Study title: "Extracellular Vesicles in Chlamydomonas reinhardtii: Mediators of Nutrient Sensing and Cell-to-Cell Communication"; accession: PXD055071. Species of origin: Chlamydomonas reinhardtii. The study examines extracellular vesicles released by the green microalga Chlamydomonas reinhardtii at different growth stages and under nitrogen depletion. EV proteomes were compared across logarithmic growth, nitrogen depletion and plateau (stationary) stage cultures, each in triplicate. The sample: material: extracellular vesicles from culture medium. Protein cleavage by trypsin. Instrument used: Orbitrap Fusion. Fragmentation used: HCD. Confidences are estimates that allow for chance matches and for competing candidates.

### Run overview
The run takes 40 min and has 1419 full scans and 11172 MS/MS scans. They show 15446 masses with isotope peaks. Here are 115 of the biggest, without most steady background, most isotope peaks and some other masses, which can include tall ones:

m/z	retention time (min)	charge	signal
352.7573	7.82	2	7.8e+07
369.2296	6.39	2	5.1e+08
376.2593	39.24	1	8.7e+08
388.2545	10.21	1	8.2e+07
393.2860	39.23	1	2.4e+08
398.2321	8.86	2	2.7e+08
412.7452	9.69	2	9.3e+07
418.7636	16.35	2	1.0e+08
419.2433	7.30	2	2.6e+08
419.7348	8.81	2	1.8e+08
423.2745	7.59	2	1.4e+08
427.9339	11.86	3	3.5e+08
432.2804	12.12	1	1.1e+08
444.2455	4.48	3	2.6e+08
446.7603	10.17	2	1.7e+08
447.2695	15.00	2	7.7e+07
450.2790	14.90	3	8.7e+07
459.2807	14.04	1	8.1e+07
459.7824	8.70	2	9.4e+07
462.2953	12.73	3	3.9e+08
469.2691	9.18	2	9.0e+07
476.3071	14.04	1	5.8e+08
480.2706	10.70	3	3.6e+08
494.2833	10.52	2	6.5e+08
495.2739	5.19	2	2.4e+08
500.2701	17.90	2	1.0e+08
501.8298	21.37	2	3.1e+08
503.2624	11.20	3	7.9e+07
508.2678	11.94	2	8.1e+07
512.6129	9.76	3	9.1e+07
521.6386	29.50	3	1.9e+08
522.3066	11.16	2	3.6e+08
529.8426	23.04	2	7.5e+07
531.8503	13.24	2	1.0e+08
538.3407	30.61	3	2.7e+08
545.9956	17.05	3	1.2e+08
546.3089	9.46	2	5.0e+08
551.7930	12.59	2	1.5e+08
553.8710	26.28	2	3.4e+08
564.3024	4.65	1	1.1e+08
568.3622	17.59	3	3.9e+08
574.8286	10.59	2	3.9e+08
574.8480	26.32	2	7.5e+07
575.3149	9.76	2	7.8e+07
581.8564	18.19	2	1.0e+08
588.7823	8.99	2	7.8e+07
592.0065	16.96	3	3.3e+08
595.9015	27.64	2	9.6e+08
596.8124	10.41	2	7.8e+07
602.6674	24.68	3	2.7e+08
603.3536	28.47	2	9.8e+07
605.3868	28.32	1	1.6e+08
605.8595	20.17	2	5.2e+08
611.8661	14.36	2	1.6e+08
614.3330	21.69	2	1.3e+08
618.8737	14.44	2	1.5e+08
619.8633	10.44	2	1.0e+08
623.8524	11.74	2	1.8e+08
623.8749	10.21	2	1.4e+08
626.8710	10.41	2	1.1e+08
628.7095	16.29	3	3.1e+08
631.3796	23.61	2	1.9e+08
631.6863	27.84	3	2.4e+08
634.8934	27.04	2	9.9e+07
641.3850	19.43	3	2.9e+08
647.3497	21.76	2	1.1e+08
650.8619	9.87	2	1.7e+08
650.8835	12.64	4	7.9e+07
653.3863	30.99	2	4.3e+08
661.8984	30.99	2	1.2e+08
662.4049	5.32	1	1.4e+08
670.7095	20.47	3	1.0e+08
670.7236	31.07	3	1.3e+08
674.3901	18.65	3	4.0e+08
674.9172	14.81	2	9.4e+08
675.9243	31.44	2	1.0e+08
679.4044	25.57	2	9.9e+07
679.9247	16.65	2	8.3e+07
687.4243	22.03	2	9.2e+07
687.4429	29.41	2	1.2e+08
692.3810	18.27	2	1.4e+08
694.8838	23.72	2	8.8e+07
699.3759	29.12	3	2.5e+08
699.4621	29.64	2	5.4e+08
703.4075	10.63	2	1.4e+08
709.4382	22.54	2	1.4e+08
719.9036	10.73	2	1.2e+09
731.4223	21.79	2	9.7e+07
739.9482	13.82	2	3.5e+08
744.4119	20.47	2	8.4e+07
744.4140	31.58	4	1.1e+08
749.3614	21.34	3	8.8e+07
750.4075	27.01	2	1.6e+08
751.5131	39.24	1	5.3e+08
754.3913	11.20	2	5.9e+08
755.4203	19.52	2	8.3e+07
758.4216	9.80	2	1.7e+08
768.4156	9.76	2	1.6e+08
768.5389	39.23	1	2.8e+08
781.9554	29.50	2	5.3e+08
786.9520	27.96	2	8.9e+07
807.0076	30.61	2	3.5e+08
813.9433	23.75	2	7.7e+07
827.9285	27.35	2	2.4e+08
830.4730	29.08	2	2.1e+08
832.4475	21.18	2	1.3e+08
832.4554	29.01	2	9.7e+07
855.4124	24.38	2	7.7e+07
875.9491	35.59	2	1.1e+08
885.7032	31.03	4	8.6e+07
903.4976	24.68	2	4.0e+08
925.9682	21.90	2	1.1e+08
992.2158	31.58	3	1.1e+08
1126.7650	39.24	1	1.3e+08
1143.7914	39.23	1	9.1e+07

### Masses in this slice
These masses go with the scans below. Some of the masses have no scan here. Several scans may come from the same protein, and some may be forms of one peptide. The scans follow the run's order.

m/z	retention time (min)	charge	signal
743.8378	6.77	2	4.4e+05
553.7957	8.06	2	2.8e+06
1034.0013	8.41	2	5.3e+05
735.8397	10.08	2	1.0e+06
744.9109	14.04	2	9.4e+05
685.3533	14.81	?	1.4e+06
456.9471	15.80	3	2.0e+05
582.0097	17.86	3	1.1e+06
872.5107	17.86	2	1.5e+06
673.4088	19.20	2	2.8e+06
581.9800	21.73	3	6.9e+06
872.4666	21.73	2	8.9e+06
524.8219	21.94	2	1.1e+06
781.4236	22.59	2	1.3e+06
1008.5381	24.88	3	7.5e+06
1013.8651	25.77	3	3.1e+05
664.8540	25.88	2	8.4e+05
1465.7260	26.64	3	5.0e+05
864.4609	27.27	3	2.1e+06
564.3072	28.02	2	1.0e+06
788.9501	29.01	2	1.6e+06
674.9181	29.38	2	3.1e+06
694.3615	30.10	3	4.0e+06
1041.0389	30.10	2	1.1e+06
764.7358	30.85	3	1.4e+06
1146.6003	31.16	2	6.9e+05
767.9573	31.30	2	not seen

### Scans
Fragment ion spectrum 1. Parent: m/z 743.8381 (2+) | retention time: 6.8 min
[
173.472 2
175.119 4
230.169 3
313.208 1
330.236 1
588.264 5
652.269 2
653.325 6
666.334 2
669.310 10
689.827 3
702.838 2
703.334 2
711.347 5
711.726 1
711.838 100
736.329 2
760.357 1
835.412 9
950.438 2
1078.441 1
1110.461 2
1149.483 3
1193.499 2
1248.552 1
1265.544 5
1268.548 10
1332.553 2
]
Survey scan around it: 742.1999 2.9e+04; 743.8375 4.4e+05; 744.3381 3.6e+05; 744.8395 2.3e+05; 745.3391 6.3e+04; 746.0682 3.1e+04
Ions assigned:
* 175.12 = y1
* 835.41 = y8
* 950.44 = y9
* 1110.46 = y10
* 652.27 = b3
* 588.26 = b3-CH4SO
* 760.36 = b5-CH4SO
* 1149.48 = b9-CH4SO
* 1248.55 = b10-CH4SO
* 711.84 = p-CH4SO 2+
* 230.17 = tag ion
Rank 1: [TMT6plex]-M[Oxidation]C[Carbamidomethyl]DATGTC[Carbamidomethyl]AVR
Est. probability: 90%

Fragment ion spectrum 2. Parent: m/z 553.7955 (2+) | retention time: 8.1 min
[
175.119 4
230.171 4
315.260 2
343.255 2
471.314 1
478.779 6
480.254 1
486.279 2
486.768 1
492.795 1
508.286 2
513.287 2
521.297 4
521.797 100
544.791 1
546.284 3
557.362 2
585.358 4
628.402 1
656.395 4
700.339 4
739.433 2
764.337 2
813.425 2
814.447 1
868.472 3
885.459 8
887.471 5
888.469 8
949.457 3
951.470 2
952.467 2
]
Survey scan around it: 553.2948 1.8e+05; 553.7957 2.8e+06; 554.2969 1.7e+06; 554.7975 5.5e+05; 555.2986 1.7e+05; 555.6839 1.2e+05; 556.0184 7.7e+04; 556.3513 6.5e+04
Ions assigned:
* 175.12 = y1
* 764.34 = y7
* 343.26 = b1
* 471.31 = b3
* 585.36 = b4
* 656.40 = b5
* 700.34 = y7-CH4SO
* 739.43 = b6-CH4SO
* 868.47 = b7-CH4SO
* 315.26 = a1
* 557.36 = a4
* 628.40 = a5
* 521.80 = p-CH4SO 2+
* 544.79 = p-H2O 2+
* 230.17 = tag ion
Rank 1: [TMT6plex]-LGANAM[Oxidation]ER
Est. probability: 90%

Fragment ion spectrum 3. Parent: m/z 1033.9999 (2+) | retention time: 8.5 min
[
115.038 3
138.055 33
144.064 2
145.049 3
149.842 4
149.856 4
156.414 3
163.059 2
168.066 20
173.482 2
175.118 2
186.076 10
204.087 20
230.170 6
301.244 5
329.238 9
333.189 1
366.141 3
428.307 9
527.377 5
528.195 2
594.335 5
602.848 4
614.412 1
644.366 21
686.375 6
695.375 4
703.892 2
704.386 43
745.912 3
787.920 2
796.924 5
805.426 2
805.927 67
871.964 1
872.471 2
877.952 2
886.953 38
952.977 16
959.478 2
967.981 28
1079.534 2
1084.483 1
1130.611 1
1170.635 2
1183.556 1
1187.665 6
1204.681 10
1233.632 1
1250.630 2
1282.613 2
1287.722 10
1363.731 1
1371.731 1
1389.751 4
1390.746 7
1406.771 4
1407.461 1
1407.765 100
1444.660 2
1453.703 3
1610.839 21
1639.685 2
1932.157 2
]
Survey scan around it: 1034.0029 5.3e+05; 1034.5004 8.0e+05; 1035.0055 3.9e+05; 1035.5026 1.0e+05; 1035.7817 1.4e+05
Ions assigned: no assignments
Rank 1: unassigned

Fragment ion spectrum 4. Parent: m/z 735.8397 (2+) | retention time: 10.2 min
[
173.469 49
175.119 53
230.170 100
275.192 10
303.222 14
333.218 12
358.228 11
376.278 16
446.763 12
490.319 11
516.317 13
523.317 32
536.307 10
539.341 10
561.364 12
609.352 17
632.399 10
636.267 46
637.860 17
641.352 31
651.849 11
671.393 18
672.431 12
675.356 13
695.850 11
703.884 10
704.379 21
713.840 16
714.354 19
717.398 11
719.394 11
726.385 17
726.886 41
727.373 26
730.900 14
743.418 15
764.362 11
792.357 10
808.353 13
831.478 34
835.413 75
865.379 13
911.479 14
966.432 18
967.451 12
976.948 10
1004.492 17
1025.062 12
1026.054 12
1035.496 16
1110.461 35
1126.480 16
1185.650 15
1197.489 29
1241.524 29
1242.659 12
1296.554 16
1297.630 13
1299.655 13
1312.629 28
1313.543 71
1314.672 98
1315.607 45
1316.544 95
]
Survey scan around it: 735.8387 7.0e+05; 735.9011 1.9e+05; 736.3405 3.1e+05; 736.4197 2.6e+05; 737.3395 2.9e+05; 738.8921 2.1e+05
Against scan 1, the neutral mass is about 16.00 Da lighter. Recurring here: scan 1's y1, y8 and y10. Moved by the same mass: scan 1's b3 to 636.27.
Ions assigned:
* 175.12 = y1
* 764.36 = y7
* 835.41 = y8
* 1110.46 = y10
* 636.27 = b3
* 808.35 = b5
* 865.38 = b6
* 966.43 = b7
* 1197.49 = b9
* 1296.55 = b10
* 333.22 = a1
* 230.17 = tag ion
Rank 1: [TMT6plex]-MC[Carbamidomethyl]DATGTC[Carbamidomethyl]AVR
Est. probability: 99%

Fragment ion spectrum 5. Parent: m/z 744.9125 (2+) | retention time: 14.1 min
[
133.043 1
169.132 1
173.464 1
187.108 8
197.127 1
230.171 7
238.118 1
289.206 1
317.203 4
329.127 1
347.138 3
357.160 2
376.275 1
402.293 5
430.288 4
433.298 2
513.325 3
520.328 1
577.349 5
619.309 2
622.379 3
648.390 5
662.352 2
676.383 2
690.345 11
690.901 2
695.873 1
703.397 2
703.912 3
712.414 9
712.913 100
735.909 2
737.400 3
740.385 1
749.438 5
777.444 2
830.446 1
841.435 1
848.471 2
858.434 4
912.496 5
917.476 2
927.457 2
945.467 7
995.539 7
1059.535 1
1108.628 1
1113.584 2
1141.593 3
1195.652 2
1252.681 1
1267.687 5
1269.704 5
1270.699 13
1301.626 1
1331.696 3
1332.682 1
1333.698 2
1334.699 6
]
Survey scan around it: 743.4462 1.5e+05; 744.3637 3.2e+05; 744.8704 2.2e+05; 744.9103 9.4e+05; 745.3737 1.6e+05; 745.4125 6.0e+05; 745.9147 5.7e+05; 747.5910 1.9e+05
Ions assigned:
* 376.28 = y1
* 433.30 = y2
* 520.33 = y3
* 577.35 = y4
* 648.39 = y5
* 749.44 = y6
* 912.50 = y7
* 1059.54 = y8
* 317.20 = b1
* 430.29 = b2
* 740.39 = b4
* 841.44 = b5
* 995.54 = y8-CH4SO
* 1108.63 = y9-CH4SO
* 513.33 = b3-CH4SO
* 676.38 = b4-CH4SO
* 848.47 = b6-CH4SO
* 289.21 = a1
* 402.29 = a2
* 712.91 = p-CH4SO 2+
* 735.91 = p-H2O 2+
* 230.17 = tag ion
Rank 1: [TMT6plex]-SIM[Oxidation]YTAGSGK[TMT6plex]
Est. probability: 99%

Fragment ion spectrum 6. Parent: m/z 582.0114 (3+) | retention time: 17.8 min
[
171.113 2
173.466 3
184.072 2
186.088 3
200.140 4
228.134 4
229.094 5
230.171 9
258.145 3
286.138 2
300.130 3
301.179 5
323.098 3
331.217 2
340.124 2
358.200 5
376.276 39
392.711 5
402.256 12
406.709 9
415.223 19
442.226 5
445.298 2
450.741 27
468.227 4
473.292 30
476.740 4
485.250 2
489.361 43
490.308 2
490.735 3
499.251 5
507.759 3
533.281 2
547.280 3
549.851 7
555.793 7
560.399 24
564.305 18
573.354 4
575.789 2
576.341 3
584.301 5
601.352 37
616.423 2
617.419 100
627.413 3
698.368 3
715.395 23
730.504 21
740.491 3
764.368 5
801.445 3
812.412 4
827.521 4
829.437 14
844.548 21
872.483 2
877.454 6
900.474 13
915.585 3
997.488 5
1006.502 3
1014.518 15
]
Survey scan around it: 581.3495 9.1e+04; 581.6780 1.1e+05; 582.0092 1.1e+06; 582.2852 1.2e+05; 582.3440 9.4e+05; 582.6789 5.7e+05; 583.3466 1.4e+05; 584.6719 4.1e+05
Ions assigned:
* 376.28 = y1
* 489.36 = y2
* 560.40 = y3
* 617.42 = y4
* 730.50 = y5
* 844.55 = y6
* 915.59 = y7
* 331.22 = b1
* 402.26 = b2
* 473.29 = b3
* 601.35 = b4
* 715.40 = b5
* 829.44 = b6
* 900.47 = b7
* 1014.52 = b8
* 827.52 = y6-NH3
* 698.37 = b5-NH3
* 812.41 = b6-NH3
* 997.49 = b8-NH3
* 445.30 = a3
* 573.35 = a4
* 801.45 = a6
* 872.48 = a7
* 171.11 = internal LG
* 186.09 = internal NA
* 200.14 = internal NL-CO
* 228.13 = internal NL
* 229.09 = internal NN
* 300.13 = internal NNA
* 230.17 = tag ion
Rank 1: [TMT6plex]-TAAQNNANLGALK[TMT6plex]
Est. probability: 99%

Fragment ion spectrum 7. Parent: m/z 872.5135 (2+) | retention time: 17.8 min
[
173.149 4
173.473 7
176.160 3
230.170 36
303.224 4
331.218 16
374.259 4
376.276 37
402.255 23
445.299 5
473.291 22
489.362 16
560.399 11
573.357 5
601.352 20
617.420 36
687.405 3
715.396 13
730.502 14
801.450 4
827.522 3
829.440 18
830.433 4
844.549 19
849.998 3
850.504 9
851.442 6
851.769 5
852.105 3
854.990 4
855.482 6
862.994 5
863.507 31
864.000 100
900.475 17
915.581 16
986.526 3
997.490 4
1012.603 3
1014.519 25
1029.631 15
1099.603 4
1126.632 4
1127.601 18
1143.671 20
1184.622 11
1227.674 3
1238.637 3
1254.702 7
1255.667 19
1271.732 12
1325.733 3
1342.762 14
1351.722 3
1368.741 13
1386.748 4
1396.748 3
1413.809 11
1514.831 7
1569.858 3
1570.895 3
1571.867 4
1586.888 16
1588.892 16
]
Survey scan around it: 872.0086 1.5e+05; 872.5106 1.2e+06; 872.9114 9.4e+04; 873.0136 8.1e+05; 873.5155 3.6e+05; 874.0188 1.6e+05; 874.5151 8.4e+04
The same neutral mass as scan 6, in a different charge state and at about the same time. The peaks in common include that scan's b8, y1, y2, y3, y4, y5, y6 and y7.
Ions assigned:
* 376.28 = y1
* 489.36 = y2
* 560.40 = y3
* 617.42 = y4
* 730.50 = y5
* 844.55 = y6
* 915.58 = y7
* 1029.63 = y8
* 1143.67 = y9
* 1271.73 = y10
* 1342.76 = y11
* 1413.81 = y12
* 331.22 = b1
* 402.26 = b2
* 473.29 = b3
* 601.35 = b4
* 715.40 = b5
* 829.44 = b6
* 900.48 = b7
* 1014.52 = b8
* 1127.60 = b9
* 1184.62 = b10
* 1255.67 = b11
* 1368.74 = b12
* 827.52 = y6-NH3
* 1012.60 = y8-NH3
* 1126.63 = y9-NH3
* 1254.70 = y10-NH3
* 1325.73 = y11-NH3
* 997.49 = b8-NH3
* 1238.64 = b11-NH3
* 1351.72 = b12-NH3
* 303.22 = a1
* 374.26 = a2
* 445.30 = a3
* 573.36 = a4
* 687.41 = a5
* 986.53 = a8
* 1099.60 = a9
* 1227.67 = a11
* 863.51 = p-H2O 2+
* 864.00 = p-NH3 2+
* 230.17 = tag ion
Rank 1: [TMT6plex]-TAAQNNANLGALK[TMT6plex]
Est. probability: 99%

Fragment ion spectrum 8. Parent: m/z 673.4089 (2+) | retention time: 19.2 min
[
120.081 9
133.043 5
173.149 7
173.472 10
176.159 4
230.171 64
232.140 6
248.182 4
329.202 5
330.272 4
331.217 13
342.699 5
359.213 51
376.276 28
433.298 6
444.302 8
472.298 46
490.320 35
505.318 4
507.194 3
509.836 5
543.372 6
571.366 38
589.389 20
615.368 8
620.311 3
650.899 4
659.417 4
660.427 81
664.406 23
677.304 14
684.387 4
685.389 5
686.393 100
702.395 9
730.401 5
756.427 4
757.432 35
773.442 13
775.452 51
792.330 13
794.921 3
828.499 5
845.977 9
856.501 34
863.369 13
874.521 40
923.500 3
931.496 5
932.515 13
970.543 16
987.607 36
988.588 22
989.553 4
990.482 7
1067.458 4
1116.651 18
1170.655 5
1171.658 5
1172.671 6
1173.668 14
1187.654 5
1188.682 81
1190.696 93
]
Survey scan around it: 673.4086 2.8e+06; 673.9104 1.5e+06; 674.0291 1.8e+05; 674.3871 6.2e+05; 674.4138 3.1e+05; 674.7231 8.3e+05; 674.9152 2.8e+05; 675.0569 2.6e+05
Ions assigned:
* 376.28 = y1
* 490.32 = y2
* 589.39 = y3
* 660.43 = y4
* 775.45 = y5
* 874.52 = y6
* 987.61 = y7
* 359.21 = b1
* 472.30 = b2
* 571.37 = b3
* 686.39 = b4
* 757.43 = b5
* 856.50 = b6
* 970.54 = b7
* 331.22 = a1
* 444.30 = a2
* 543.37 = a3
* 828.50 = a6
* 664.41 = p-H2O 2+
* 230.17 = tag ion
Rank 1: [TMT6plex]-ELVDAVNK[TMT6plex]
Est. probability: 99%

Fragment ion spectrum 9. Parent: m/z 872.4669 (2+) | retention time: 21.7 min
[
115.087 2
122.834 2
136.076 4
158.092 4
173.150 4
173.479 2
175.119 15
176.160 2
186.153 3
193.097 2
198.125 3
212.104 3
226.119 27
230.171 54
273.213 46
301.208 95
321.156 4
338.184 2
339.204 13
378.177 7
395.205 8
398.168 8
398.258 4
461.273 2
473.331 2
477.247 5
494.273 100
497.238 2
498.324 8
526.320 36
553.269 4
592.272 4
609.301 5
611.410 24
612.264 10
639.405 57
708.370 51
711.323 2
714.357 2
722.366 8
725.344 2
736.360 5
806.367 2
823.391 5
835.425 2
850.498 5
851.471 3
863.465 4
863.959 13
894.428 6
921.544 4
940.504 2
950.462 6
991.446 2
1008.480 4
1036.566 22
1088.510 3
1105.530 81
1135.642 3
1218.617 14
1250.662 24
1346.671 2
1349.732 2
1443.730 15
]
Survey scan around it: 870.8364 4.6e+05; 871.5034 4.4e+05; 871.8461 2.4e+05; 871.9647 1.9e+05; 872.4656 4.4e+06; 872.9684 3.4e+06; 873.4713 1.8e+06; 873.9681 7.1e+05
Ions assigned:
* 175.12 = y1
* 338.18 = y2
* 395.21 = y3
* 494.27 = y4
* 609.30 = y5
* 708.37 = y6
* 823.39 = y7
* 894.43 = y8
* 1008.48 = y9
* 1105.53 = y10
* 553.27 = y10 2+
* 1218.62 = y11
* 1346.67 = y12
* 1443.73 = y13
* 722.37 = y13 2+
* 301.21 = b1
* 398.26 = b2
* 526.32 = b3
* 639.41 = b4
* 850.50 = b6
* 921.54 = b7
* 1036.57 = b8
* 1135.64 = b9
* 1250.66 = b10
* 1349.73 = b11
* 158.09 = y1-NH3
* 321.16 = y2-NH3
* 378.18 = y3-NH3
* 477.25 = y4-NH3
* 592.27 = y5-NH3
* 806.37 = y7-NH3
* 991.45 = y9-NH3
* 1088.51 = y10-NH3
* 273.21 = a1
* 498.32 = a3
* 611.41 = a4
* 863.47 = p-H2O 2+
* 863.96 = p-NH3 2+
* 198.13 = internal PQ-CO
* 212.10 = internal PN
* 226.12 = internal PQ
* 339.20 = internal PQL
* 398.17 = internal PNAD
* 497.24 = internal PNADV
* 612.26 = internal PNADVD
* 136.08 = imm. Y
* 230.17 = tag ion
Rank 1: [TMT6plex]-APQLPNADVDVGYR
Est. probability: 99%

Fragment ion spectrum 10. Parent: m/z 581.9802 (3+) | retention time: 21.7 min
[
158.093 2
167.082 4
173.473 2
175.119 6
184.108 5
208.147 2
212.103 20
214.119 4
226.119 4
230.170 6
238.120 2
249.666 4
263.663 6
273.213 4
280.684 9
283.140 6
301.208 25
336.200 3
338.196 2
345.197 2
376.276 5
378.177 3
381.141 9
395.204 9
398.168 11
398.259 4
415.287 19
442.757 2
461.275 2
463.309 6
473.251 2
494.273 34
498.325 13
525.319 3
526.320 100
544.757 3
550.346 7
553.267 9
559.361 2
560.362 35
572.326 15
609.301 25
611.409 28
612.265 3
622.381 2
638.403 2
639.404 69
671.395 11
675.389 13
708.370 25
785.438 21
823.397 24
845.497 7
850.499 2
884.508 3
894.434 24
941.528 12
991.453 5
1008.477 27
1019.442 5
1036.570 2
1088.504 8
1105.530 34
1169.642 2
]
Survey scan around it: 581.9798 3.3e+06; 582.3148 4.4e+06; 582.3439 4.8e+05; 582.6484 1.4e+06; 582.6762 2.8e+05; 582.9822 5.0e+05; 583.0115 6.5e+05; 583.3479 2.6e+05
The same neutral mass as scan 9, at another charge and at about the same time. Shared peaks include that scan's y4, y5, y6, y7, y8, y9, y10 and y10 2+.
Ions assigned:
* 175.12 = y1
* 395.20 = y3
* 494.27 = y4
* 609.30 = y5
* 708.37 = y6
* 823.40 = y7
* 894.43 = y8
* 1008.48 = y9
* 1105.53 = y10
* 553.27 = y10 2+
* 301.21 = b1
* 398.26 = b2
* 526.32 = b3
* 639.40 = b4
* 850.50 = b6
* 1036.57 = b8
* 158.09 = y1-NH3
* 378.18 = y3-NH3
* 991.45 = y9-NH3
* 1088.50 = y10-NH3
* 544.76 = y10-NH3 2+
* 622.38 = b4-NH3
* 273.21 = a1
* 498.33 = a3
* 611.41 = a4
* 184.11 = internal PN-CO
* 212.10 = internal PN
* 226.12 = internal PQ
* 283.14 = internal PNA
* 398.17 = internal PNAD
* 612.27 = internal PNADVD
* 230.17 = tag ion
Rank 1: [TMT6plex]-APQLPNADVDVGYR
Est. probability: 99%

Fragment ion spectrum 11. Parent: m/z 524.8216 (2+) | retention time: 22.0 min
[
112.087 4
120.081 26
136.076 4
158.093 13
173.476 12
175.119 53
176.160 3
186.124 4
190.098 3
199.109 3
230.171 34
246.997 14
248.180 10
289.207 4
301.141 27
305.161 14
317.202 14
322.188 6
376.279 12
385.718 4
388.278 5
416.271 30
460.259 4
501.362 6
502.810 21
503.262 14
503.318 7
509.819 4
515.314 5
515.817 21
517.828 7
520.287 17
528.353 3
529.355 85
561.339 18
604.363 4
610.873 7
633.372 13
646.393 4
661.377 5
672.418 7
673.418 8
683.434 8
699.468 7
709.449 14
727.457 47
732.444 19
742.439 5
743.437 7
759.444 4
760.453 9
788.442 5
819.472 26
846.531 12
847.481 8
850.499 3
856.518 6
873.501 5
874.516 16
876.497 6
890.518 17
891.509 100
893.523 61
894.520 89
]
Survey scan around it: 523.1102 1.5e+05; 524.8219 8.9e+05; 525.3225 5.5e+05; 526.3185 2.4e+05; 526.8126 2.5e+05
Ions assigned:
* 175.12 = y1
* 322.19 = y2
* 520.29 = y4
* 633.37 = y5
* 732.44 = y6
* 317.20 = b1
* 416.27 = b2
* 529.36 = b3
* 727.46 = b5
* 158.09 = y1-NH3
* 305.16 = y2-NH3
* 503.26 = y4-NH3
* 709.45 = b5-H2O
* 856.52 = b6-H2O
* 289.21 = a1
* 388.28 = a2
* 501.36 = a3
* 515.82 = p-H2O 2+
* 199.11 = internal PT
* 112.09 = imm. R-NH3
* 120.08 = imm. F
* 230.17 = tag ion
Rank 1: [TMT6plex]-SVLPTFR
Est. probability: 98%

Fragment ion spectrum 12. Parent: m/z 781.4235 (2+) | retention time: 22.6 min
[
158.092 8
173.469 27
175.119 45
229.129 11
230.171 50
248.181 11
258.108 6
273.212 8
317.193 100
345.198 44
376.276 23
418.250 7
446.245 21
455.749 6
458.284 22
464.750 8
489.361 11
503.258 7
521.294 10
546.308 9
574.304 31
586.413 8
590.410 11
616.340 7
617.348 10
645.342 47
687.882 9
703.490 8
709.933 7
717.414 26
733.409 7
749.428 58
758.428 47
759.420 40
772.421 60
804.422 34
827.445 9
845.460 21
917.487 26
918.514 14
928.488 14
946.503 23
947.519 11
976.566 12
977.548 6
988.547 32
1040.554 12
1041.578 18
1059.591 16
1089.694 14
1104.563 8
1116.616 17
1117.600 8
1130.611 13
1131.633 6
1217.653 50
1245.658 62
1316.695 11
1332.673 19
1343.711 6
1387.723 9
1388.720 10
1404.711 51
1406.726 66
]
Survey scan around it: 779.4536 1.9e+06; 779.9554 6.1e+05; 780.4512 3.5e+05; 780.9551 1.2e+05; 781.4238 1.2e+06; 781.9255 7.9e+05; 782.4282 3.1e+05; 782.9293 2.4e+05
Ions assigned:
* 175.12 = y1
* 317.19 = y3
* 503.26 = y5
* 616.34 = y6
* 804.42 = y8
* 988.55 = y10
* 1116.62 = y11
* 1217.65 = y12
* 345.20 = b1
* 446.25 = b2
* 574.30 = b3
* 645.34 = b4
* 758.43 = b5
* 845.46 = b6
* 946.50 = b7
* 1059.59 = b8
* 1130.61 = b9
* 1245.66 = b10
* 1316.70 = b11
* 1387.72 = b12
* 158.09 = y1-NH3
* 229.13 = y2-NH3
* 827.45 = b6-H2O
* 928.49 = b7-H2O
* 1041.58 = b8-H2O
* 418.25 = a2
* 546.31 = a3
* 617.35 = a4
* 918.51 = a7
* 772.42 = p-H2O 2+
* 258.11 = internal AN[Deamidated]A
* 230.17 = tag ion
* 1388.72 = b12 isotope
Rank 1: [TMT6plex]-DTQALSTLAN[Deamidated]AAR
Est. probability: 99%

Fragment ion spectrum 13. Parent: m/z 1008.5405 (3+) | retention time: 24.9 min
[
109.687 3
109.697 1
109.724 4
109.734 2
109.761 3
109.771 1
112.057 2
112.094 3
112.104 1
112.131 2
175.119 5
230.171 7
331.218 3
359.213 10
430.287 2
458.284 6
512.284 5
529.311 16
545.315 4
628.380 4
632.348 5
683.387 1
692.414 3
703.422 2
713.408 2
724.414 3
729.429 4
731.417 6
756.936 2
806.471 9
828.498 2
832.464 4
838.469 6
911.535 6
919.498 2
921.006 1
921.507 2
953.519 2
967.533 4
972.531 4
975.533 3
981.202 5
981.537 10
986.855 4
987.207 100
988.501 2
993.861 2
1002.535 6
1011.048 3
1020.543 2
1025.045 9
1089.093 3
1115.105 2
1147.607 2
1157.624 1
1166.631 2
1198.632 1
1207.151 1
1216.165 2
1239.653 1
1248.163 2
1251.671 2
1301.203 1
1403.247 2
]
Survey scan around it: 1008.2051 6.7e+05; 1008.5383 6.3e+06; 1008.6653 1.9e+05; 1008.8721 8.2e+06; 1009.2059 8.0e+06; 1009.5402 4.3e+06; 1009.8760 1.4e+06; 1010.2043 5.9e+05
Ions assigned:
* 175.12 = y1
* 529.31 = y5
* 628.38 = y6
* 729.43 = y7
* 828.50 = y8
* 975.53 = y9
* 724.41 = y11 2+
* 838.47 = y13 2+
* 1002.54 = y16 2+
* 359.21 = b1
* 458.28 = b2
* 545.32 = b3
* 632.35 = b4
* 731.42 = b5
* 832.46 = b6
* 919.50 = b7
* 1020.54 = b8
* 967.53 = b14 2+
* 1025.05 = b15 2+
* 1198.63 = b18 2+
* 1248.16 = b19 2+
* 512.28 = y5-NH3
* 911.54 = y9-CH4SO
* 692.41 = y11-CH4SO 2+
* 806.47 = y13-CH4SO 2+
* 713.41 = b5-H2O
* 1239.65 = b19-NH3 2+
* 331.22 = a1
* 430.29 = a2
* 703.42 = a5
* 987.21 = p-CH4SO 3+
* 230.17 = tag ion
Rank 1: [TMT6plex]-EVSSVTSTVNDVEK[TMT6plex]DM[Oxidation]VTVPGTVR
Est. probability: 99%

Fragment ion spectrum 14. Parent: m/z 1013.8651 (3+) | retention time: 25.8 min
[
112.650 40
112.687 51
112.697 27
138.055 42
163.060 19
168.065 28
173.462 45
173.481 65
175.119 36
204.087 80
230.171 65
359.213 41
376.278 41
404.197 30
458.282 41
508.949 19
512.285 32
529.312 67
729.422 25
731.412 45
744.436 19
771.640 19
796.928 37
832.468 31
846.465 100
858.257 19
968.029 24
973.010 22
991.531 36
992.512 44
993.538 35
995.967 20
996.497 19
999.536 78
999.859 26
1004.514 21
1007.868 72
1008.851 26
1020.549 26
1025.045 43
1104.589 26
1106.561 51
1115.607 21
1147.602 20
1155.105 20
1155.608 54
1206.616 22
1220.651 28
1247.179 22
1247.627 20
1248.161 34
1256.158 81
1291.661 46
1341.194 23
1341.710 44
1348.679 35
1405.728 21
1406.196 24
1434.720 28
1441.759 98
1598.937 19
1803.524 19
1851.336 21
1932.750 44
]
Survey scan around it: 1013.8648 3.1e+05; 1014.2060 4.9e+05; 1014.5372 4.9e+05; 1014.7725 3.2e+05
Against scan 13, the neutral mass is about 15.97 Da heavier. The peaks in common include scan 13's b2, b5, b6, b8, b15 2+, y1, y5 and y7. Moved by the same mass, divided by the ion's charge: scan 13's b18 2+ to 1206.62, b19 2+ to 1256.16, y13 2+ to 846.47.
Ions assigned:
* 175.12 = y1
* 529.31 = y5
* 729.42 = y7
* 991.53 = y9
* 1106.56 = y10
* 796.93 = y12 2+
* 846.47 = y13 2+
* 1104.59 = y18 2+
* 1155.11 = y19 2+
* 1248.16 = y21 2+
* 1291.66 = y22 2+
* 1341.19 = y23 2+
* 359.21 = b1
* 458.28 = b2
* 731.41 = b5
* 832.47 = b6
* 1020.55 = b8
* 1348.68 = b11
* 1025.05 = b15 2+
* 1206.62 = b18 2+
* 1256.16 = b19 2+
* 512.29 = y5-NH3
* 1247.63 = b19-NH3 2+
* 1007.87 = p-H2O 3+
* 230.17 = tag ion
Rank 1: [TMT6plex]-EVSSVTSTVNDVEK[TMT6plex]DM[Dioxidation]VTVPGTVR
Est. probability: 85%

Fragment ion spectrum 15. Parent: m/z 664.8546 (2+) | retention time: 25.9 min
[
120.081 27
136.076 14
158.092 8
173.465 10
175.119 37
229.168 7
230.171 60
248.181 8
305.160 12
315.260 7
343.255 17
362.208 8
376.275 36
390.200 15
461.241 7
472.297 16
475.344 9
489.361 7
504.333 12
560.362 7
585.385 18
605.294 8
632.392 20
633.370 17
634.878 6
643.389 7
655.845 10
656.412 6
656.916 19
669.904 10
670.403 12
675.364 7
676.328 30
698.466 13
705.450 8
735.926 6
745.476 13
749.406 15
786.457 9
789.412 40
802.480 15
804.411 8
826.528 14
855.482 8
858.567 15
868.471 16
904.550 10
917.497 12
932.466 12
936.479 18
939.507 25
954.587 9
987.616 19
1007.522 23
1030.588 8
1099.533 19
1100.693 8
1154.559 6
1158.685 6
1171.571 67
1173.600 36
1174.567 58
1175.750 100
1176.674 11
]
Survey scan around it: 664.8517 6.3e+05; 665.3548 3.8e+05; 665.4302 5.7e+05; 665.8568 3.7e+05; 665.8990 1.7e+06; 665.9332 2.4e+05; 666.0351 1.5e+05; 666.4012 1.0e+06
Ions assigned:
* 175.12 = y1
* 868.47 = y8
* 939.51 = y9
* 390.20 = b1
* 461.24 = b2
* 605.29 = b4
* 676.33 = b5
* 789.41 = b6
* 936.48 = b7
* 1007.52 = b8
* 158.09 = y1-NH3
* 305.16 = y2-NH3
* 362.21 = a1
* 655.85 = p-H2O 2+
* 120.08 = imm. F
* 230.17 = tag ion
Rank 1: [TMT6plex]-C[Carbamidomethyl]ASGALFAFR
Est. probability: 99%

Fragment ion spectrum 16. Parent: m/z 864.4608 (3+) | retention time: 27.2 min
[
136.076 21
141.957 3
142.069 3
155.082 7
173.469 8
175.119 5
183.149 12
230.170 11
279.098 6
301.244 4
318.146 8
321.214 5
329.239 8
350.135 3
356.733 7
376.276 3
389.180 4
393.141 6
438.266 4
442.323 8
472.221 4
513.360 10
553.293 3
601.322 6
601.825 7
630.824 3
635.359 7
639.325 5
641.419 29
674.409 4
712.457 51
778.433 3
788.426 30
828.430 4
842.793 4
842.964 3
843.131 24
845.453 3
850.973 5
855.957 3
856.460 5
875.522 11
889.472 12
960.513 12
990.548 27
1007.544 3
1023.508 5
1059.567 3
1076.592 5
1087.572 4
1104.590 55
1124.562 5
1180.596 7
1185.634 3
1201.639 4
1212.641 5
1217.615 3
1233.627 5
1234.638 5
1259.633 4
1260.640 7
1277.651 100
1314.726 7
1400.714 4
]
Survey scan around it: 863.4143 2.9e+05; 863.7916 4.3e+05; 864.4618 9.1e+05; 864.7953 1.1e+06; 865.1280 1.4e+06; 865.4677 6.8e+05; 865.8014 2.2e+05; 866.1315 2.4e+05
Ions assigned:
* 175.12 = y1
* 788.43 = y7
* 889.47 = y8
* 960.51 = y9
* 1180.60 = y11
* 1277.65 = y12
* 639.33 = y12 2+
* 329.24 = b1
* 442.32 = b2
* 513.36 = b3
* 641.42 = b4
* 712.46 = b5
* 875.52 = b6
* 990.55 = b7
* 1104.59 = b8
* 1201.64 = b9
* 1314.73 = b10
* 1259.63 = y12-H2O
* 1087.57 = b8-NH3
* 301.24 = a1
* 1076.59 = a8
* 155.08 = internal PG
* 279.10 = internal YD
* 318.15 = internal PGY
* 350.14 = internal AYD
* 389.18 = internal PGYA
* 393.14 = internal YDN
* 136.08 = imm. Y
* 230.17 = tag ion
* 1260.64 = y12-H2O isotope
Rank 1: [TMT6plex]-VIAQAYDNPIPGYATPTTSNLR
Est. probability: 99%

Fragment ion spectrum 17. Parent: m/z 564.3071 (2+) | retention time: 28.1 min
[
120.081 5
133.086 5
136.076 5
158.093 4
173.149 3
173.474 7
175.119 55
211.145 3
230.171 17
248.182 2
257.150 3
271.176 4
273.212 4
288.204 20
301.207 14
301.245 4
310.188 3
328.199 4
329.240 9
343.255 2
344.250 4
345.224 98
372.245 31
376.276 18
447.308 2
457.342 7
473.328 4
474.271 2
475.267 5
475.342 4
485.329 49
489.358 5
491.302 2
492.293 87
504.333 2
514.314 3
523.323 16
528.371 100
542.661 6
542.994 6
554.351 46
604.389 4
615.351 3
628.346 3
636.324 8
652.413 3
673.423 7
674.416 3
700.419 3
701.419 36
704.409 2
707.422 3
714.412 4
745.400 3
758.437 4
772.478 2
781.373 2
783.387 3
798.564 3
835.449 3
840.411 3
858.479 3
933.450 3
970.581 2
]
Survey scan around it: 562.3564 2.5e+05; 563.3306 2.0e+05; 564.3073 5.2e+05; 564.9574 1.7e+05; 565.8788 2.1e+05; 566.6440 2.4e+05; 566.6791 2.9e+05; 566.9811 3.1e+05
Ions assigned:
* 175.12 = y1
* 288.20 = y2
* 345.22 = y3
* 492.29 = y4
* 301.21 = b1
* 372.25 = b2
* 485.33 = b3
* 636.32 = b4
* 783.39 = b5
* 840.41 = b6
* 158.09 = y1-NH3
* 271.18 = y2-NH3
* 328.20 = y3-NH3
* 475.27 = y4-NH3
* 273.21 = a1
* 344.25 = a2
* 120.08 = imm. F
* 230.17 = tag ion
Rank 1: [TMT6plex]-AALC[Trioxidation]FGLR
Est. probability: 90%

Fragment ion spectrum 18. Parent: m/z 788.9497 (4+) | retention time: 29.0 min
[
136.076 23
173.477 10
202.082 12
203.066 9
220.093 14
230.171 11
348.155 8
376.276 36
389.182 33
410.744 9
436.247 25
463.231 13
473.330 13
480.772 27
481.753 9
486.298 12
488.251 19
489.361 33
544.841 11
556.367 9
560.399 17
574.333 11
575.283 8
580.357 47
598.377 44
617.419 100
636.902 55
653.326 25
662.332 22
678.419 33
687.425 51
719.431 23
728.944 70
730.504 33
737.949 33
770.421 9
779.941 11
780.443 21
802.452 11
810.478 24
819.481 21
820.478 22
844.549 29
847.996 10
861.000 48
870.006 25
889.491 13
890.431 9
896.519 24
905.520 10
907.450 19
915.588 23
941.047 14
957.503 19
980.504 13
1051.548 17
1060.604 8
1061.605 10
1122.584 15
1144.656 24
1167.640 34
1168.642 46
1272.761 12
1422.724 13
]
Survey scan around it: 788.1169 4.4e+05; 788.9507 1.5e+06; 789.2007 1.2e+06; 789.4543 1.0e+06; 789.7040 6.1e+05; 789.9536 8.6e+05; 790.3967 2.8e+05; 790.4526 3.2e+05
Ions assigned:
* 376.28 = y1
* 489.36 = y2
* 560.40 = y3
* 617.42 = y4
* 730.50 = y5
* 844.55 = y6
* 915.59 = y7
* 1144.66 = y9
* 544.84 = b6 2+
* 580.36 = b7 2+
* 636.90 = b8 2+
* 687.43 = b9 2+
* 737.95 = b10 2+
* 819.48 = b11 2+
* 870.01 = b12 2+
* 905.52 = b13 2+
* 941.05 = b14 2+
* 678.42 = b9-H2O 2+
* 728.94 = b10-H2O 2+
* 810.48 = b11-H2O 2+
* 861.00 = b12-H2O 2+
* 896.52 = b13-H2O 2+
* 136.08 = imm. Y
* 230.17 = tag ion
Rank 1: [TMT6plex]-K[TMT6plex]DLTATALTTYTAAQN[Deamidated]NANLGALK[TMT6plex]
Est. probability: 50%
Not ruled out: [TMT6plex]-K[TMT6plex]DLTATALTTYTAAQNN[Deamidated]ANLGALK[TMT6plex] (confidence 40%)

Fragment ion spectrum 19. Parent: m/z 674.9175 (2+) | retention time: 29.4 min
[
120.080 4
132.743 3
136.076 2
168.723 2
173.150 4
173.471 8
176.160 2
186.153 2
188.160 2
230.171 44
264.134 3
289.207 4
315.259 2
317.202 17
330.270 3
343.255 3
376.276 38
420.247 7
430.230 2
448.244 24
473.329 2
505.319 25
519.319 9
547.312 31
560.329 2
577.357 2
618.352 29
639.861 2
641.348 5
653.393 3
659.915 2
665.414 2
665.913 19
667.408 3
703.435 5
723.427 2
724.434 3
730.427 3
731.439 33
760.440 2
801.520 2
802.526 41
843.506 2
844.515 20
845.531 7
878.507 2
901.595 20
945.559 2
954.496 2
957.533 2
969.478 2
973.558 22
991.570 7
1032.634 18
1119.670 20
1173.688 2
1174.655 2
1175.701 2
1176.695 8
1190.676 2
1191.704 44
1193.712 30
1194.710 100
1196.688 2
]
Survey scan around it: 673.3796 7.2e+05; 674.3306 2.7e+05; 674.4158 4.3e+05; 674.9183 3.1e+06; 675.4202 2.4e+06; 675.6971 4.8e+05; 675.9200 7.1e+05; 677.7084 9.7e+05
Ions assigned:
* 376.28 = y1
* 505.32 = y2
* 802.53 = y5
* 901.60 = y6
* 1032.63 = y7
* 317.20 = b1
* 448.24 = b2
* 547.31 = b3
* 618.35 = b4
* 731.44 = b5
* 844.52 = b6
* 973.56 = b7
* 430.23 = b2-H2O
* 289.21 = a1
* 420.25 = a2
* 519.32 = a3
* 703.44 = a5
* 665.91 = p-H2O 2+
* 230.17 = tag ion
Rank 1: [TMT6plex]-SMVALLEK[TMT6plex]
Est. probability: 99%

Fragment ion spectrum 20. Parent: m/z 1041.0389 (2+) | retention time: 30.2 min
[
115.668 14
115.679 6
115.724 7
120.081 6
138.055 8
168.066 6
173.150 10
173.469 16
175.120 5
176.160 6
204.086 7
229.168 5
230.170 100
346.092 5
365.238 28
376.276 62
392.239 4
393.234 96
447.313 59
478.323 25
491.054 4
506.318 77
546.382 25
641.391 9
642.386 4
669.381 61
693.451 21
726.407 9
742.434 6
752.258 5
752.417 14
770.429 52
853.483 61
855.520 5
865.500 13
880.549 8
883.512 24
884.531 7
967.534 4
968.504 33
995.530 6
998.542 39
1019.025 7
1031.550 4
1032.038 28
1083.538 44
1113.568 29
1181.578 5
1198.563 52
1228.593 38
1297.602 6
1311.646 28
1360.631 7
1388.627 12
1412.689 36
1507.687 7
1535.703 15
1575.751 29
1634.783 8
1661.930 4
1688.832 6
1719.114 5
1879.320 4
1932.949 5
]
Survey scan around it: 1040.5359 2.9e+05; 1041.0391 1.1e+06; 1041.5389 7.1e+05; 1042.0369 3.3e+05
Ions assigned:
* 376.28 = y1
* 447.31 = y2
* 546.38 = y3
* 693.45 = y4
* 853.48 = y5
* 968.50 = y6
* 1083.54 = y7
* 1198.56 = y8
* 1311.65 = y9
* 1412.69 = y10
* 1575.75 = y11
* 1688.83 = y12
* 393.23 = b1
* 506.32 = b2
* 669.38 = b3
* 770.43 = b4
* 883.51 = b5
* 998.54 = b6
* 1113.57 = b7
* 1228.59 = b8
* 1388.63 = b9
* 1535.70 = b10
* 752.42 = b4-H2O
* 865.50 = b5-H2O
* 365.24 = a1
* 478.32 = a2
* 641.39 = a3
* 742.43 = a4
* 855.52 = a5
* 1360.63 = a9
* 1032.04 = p-H2O 2+
* 120.08 = imm. F
* 230.17 = tag ion
Rank 1: [TMT6plex]-YIYTIDDDC[Carbamidomethyl]FVAK[TMT6plex]
Est. probability: 99%

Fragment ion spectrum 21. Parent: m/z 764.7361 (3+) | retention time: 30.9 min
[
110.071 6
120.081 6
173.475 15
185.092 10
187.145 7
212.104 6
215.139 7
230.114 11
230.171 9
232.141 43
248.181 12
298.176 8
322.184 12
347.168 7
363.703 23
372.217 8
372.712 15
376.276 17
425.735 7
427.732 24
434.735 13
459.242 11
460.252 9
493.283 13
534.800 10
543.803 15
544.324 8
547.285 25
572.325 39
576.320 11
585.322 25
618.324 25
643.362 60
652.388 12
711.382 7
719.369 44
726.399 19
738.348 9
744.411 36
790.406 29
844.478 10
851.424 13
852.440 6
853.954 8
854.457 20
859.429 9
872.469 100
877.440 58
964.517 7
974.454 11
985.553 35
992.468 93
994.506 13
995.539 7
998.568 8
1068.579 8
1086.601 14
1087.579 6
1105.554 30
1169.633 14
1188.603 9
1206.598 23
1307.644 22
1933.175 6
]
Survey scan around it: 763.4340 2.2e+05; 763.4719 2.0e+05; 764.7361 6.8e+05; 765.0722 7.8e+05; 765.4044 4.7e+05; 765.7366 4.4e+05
Ions assigned:
* 232.14 = y2
* 347.17 = y3
* 460.25 = y4
* 547.29 = y5
* 618.32 = y6
* 719.37 = y7
* 790.41 = y8
* 877.44 = y9
* 992.47 = y10
* 1105.55 = y11
* 1206.60 = y12
* 1307.64 = y13
* 459.24 = b2
* 572.33 = b3
* 643.36 = b4
* 744.41 = b5
* 872.47 = b6
* 985.55 = b7
* 1086.60 = b8
* 859.43 = y9-H2O
* 974.45 = y10-H2O
* 726.40 = b5-H2O
* 854.46 = b6-H2O
* 1169.63 = b9-H2O
* 544.32 = a3
* 844.48 = a6
* 187.15 = internal LT-CO
* 212.10 = internal TQ-H2O
* 215.14 = internal LT
* 230.11 = internal TQ
* 230.17 = tag ion
Rank 1: [TMT6plex]-N[Deamidated]NLATQLTTLDSATASLDGR
Est. probability: 50%
Not ruled out: [TMT6plex]-NN[Deamidated]LATQLTTLDSATASLDGR (confidence 50%)

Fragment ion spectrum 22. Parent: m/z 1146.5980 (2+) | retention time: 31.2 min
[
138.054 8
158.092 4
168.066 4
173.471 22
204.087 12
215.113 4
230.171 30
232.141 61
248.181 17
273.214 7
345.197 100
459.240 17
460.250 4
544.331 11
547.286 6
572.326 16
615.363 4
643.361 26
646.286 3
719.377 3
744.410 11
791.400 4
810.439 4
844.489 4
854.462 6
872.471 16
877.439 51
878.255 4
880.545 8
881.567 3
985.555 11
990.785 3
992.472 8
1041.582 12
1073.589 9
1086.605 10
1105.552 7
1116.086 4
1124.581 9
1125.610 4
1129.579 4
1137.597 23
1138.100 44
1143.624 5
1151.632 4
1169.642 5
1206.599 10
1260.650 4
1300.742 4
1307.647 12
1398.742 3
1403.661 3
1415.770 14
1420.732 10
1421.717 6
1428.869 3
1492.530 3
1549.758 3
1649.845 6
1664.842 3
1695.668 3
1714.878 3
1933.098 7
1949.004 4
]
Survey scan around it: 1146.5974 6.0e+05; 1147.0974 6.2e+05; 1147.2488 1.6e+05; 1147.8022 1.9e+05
Ions assigned:
* 232.14 = y2
* 460.25 = y4
* 547.29 = y5
* 719.38 = y7
* 877.44 = y9
* 992.47 = y10
* 1105.55 = y11
* 1206.60 = y12
* 1307.65 = y13
* 1420.73 = y14
* 1649.85 = y16
* 345.20 = b1
* 459.24 = b2
* 572.33 = b3
* 643.36 = b4
* 744.41 = b5
* 872.47 = b6
* 985.56 = b7
* 1086.61 = b8
* 1300.74 = b10
* 1415.77 = b11
* 158.09 = y1-NH3
* 215.11 = y2-NH3
* 854.46 = b6-H2O
* 1169.64 = b9-H2O
* 1398.74 = b11-NH3
* 544.33 = a3
* 1137.60 = p-H2O 2+
* 1138.10 = p-NH3 2+
* 230.17 = tag ion
Rank 1: [TMT6plex]-N[Deamidated]NLATQLTTLDSATASLDGR
Est. probability: 95%

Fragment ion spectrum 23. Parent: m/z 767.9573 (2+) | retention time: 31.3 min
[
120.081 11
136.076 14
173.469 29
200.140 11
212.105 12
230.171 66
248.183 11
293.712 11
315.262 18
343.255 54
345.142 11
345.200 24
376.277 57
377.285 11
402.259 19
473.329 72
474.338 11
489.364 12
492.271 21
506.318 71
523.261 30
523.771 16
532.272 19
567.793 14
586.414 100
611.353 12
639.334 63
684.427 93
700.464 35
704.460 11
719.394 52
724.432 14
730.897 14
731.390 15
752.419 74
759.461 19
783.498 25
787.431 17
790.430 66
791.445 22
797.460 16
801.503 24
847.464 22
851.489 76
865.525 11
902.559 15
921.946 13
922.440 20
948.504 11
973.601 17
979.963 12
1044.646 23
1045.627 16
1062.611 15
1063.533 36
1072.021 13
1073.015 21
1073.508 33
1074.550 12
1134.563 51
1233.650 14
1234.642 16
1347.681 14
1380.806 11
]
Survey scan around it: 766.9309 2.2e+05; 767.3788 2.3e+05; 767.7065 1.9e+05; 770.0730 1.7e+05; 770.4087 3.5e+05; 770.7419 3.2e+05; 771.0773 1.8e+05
Ions assigned:
* 376.28 = y1
* 473.33 = y2
* 684.43 = y4
* 783.50 = y5
* 345.20 = b1
* 492.27 = b2
* 639.33 = b3
* 752.42 = b4
* 851.49 = b5
* 120.08 = imm. F
* 230.17 = tag ion
Rank 1: [TMT6plex]-DFFIVPNPK[TMT6plex]
Est. probability: 99%

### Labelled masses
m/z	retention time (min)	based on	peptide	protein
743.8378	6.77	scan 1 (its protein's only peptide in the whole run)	[TMT6plex]-M[Oxidation]C[Carbamidomethyl]DATGTC[Carbamidomethyl]AVR	Peptidase M11 gametolysin domain-containing protein (A0A2K3DP12) (rests on one peptide)
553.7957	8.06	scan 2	[TMT6plex]-LGANAM[Oxidation]ER	Large ribosomal subunit protein uL4c (Q84U22)
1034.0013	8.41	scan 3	unlabelled	-
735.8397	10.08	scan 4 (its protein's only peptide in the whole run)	[TMT6plex]-MC[Carbamidomethyl]DATGTC[Carbamidomethyl]AVR	Peptidase M11 gametolysin domain-containing protein (A0A2K3DP12) (rests on one peptide)
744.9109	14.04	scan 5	[TMT6plex]-SIM[Oxidation]YTAGSGK[TMT6plex]	PHOA
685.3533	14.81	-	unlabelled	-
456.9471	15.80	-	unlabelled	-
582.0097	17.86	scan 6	[TMT6plex]-TAAQNNANLGALK[TMT6plex]	Uncharacterized protein (A0A2K3DQR9)
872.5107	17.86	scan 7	[TMT6plex]-TAAQNNANLGALK[TMT6plex]	Uncharacterized protein (A0A2K3DQR9)
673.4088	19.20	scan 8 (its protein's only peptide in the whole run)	[TMT6plex]-ELVDAVNK[TMT6plex]	Glycosyltransferase (A0A2K3DG15) (rests on one peptide)
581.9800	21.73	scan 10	[TMT6plex]-APQLPNADVDVGYR	VWFA domain-containing protein (A0A2K3DGS4)
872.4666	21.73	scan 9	[TMT6plex]-APQLPNADVDVGYR	VWFA domain-containing protein (A0A2K3DGS4)
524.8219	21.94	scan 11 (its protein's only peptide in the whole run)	[TMT6plex]-SVLPTFR	Dynein 16 kDa light chain, flagellar outer arm (Q39592) (rests on one peptide)
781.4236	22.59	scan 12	[TMT6plex]-DTQALSTLAN[Deamidated]AAR	Uncharacterized protein (A0A2K3DQR9)
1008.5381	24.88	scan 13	[TMT6plex]-EVSSVTSTVNDVEK[TMT6plex]DM[Oxidation]VTVPGTVR	Uncharacterized protein (A0A2K3DQR9)
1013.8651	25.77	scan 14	[TMT6plex]-EVSSVTSTVNDVEK[TMT6plex]DM[Dioxidation]VTVPGTVR	Uncharacterized protein (A0A2K3DQR9)
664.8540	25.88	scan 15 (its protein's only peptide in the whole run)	[TMT6plex]-C[Carbamidomethyl]ASGALFAFR	SRCR domain-containing protein (A0A2K3DQM2) (rests on one peptide)
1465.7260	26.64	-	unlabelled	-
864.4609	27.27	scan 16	[TMT6plex]-VIAQAYDNPIPGYATPTTSNLR	PHOA
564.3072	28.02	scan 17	[TMT6plex]-AALC[Trioxidation]FGLR	VWFA domain-containing protein (A0A2K3DGS4)
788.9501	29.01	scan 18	[TMT6plex]-K[TMT6plex]DLTATALTTYTAAQN[Deamidated]NANLGALK[TMT6plex] (uncertain)	Uncharacterized protein (A0A2K3DQR9)
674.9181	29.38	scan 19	[TMT6plex]-SMVALLEK[TMT6plex]	Large ribosomal subunit protein uL4c (Q84U22)
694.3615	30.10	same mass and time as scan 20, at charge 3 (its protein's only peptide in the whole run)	[TMT6plex]-YIYTIDDDC[Carbamidomethyl]FVAK[TMT6plex]	EZY11 (rests on one peptide)
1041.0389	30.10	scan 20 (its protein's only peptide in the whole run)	[TMT6plex]-YIYTIDDDC[Carbamidomethyl]FVAK[TMT6plex]	EZY11 (rests on one peptide)
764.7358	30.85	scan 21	[TMT6plex]-N[Deamidated]NLATQLTTLDSATASLDGR (site uncertain)	Uncharacterized protein (A0A2K3DQR9)
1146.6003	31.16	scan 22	[TMT6plex]-N[Deamidated]NLATQLTTLDSATASLDGR	Uncharacterized protein (A0A2K3DQR9)
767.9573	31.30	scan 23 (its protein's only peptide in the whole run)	[TMT6plex]-DFFIVPNPK[TMT6plex]	Uncharacterized protein (A8ILP2) (rests on one peptide)

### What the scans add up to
- Scans 2 and 19: 2 peptides of Large ribosomal subunit protein uL4c (CHLRE_11g479500v5, Q84U22). These scans cover residues 164-179 of its 243 residues.
- Scans 5 and 16: 2 peptides of Alpha-1,4 glucan phosphorylase (PHOA, Q2VA40). These scans cover residues 254-275 and 839-848 of its 872 residues.
- Scans 6, 7, 12, 13, 14, 18, 21 and 22: 5 peptides of Uncharacterized protein (CHLRE_06g298500v5, A0A2K3DQR9). These scans cover residues 327-339, 481-504, 554-573 and 602-625 of its 1019 residues.
- Scans 9, 10 and 17: 2 peptides of VWFA domain-containing protein (CHLRE_08g364300v5, A0A2K3DGS4). These scans cover residues 265-278 and 346-353 of its 770 residues.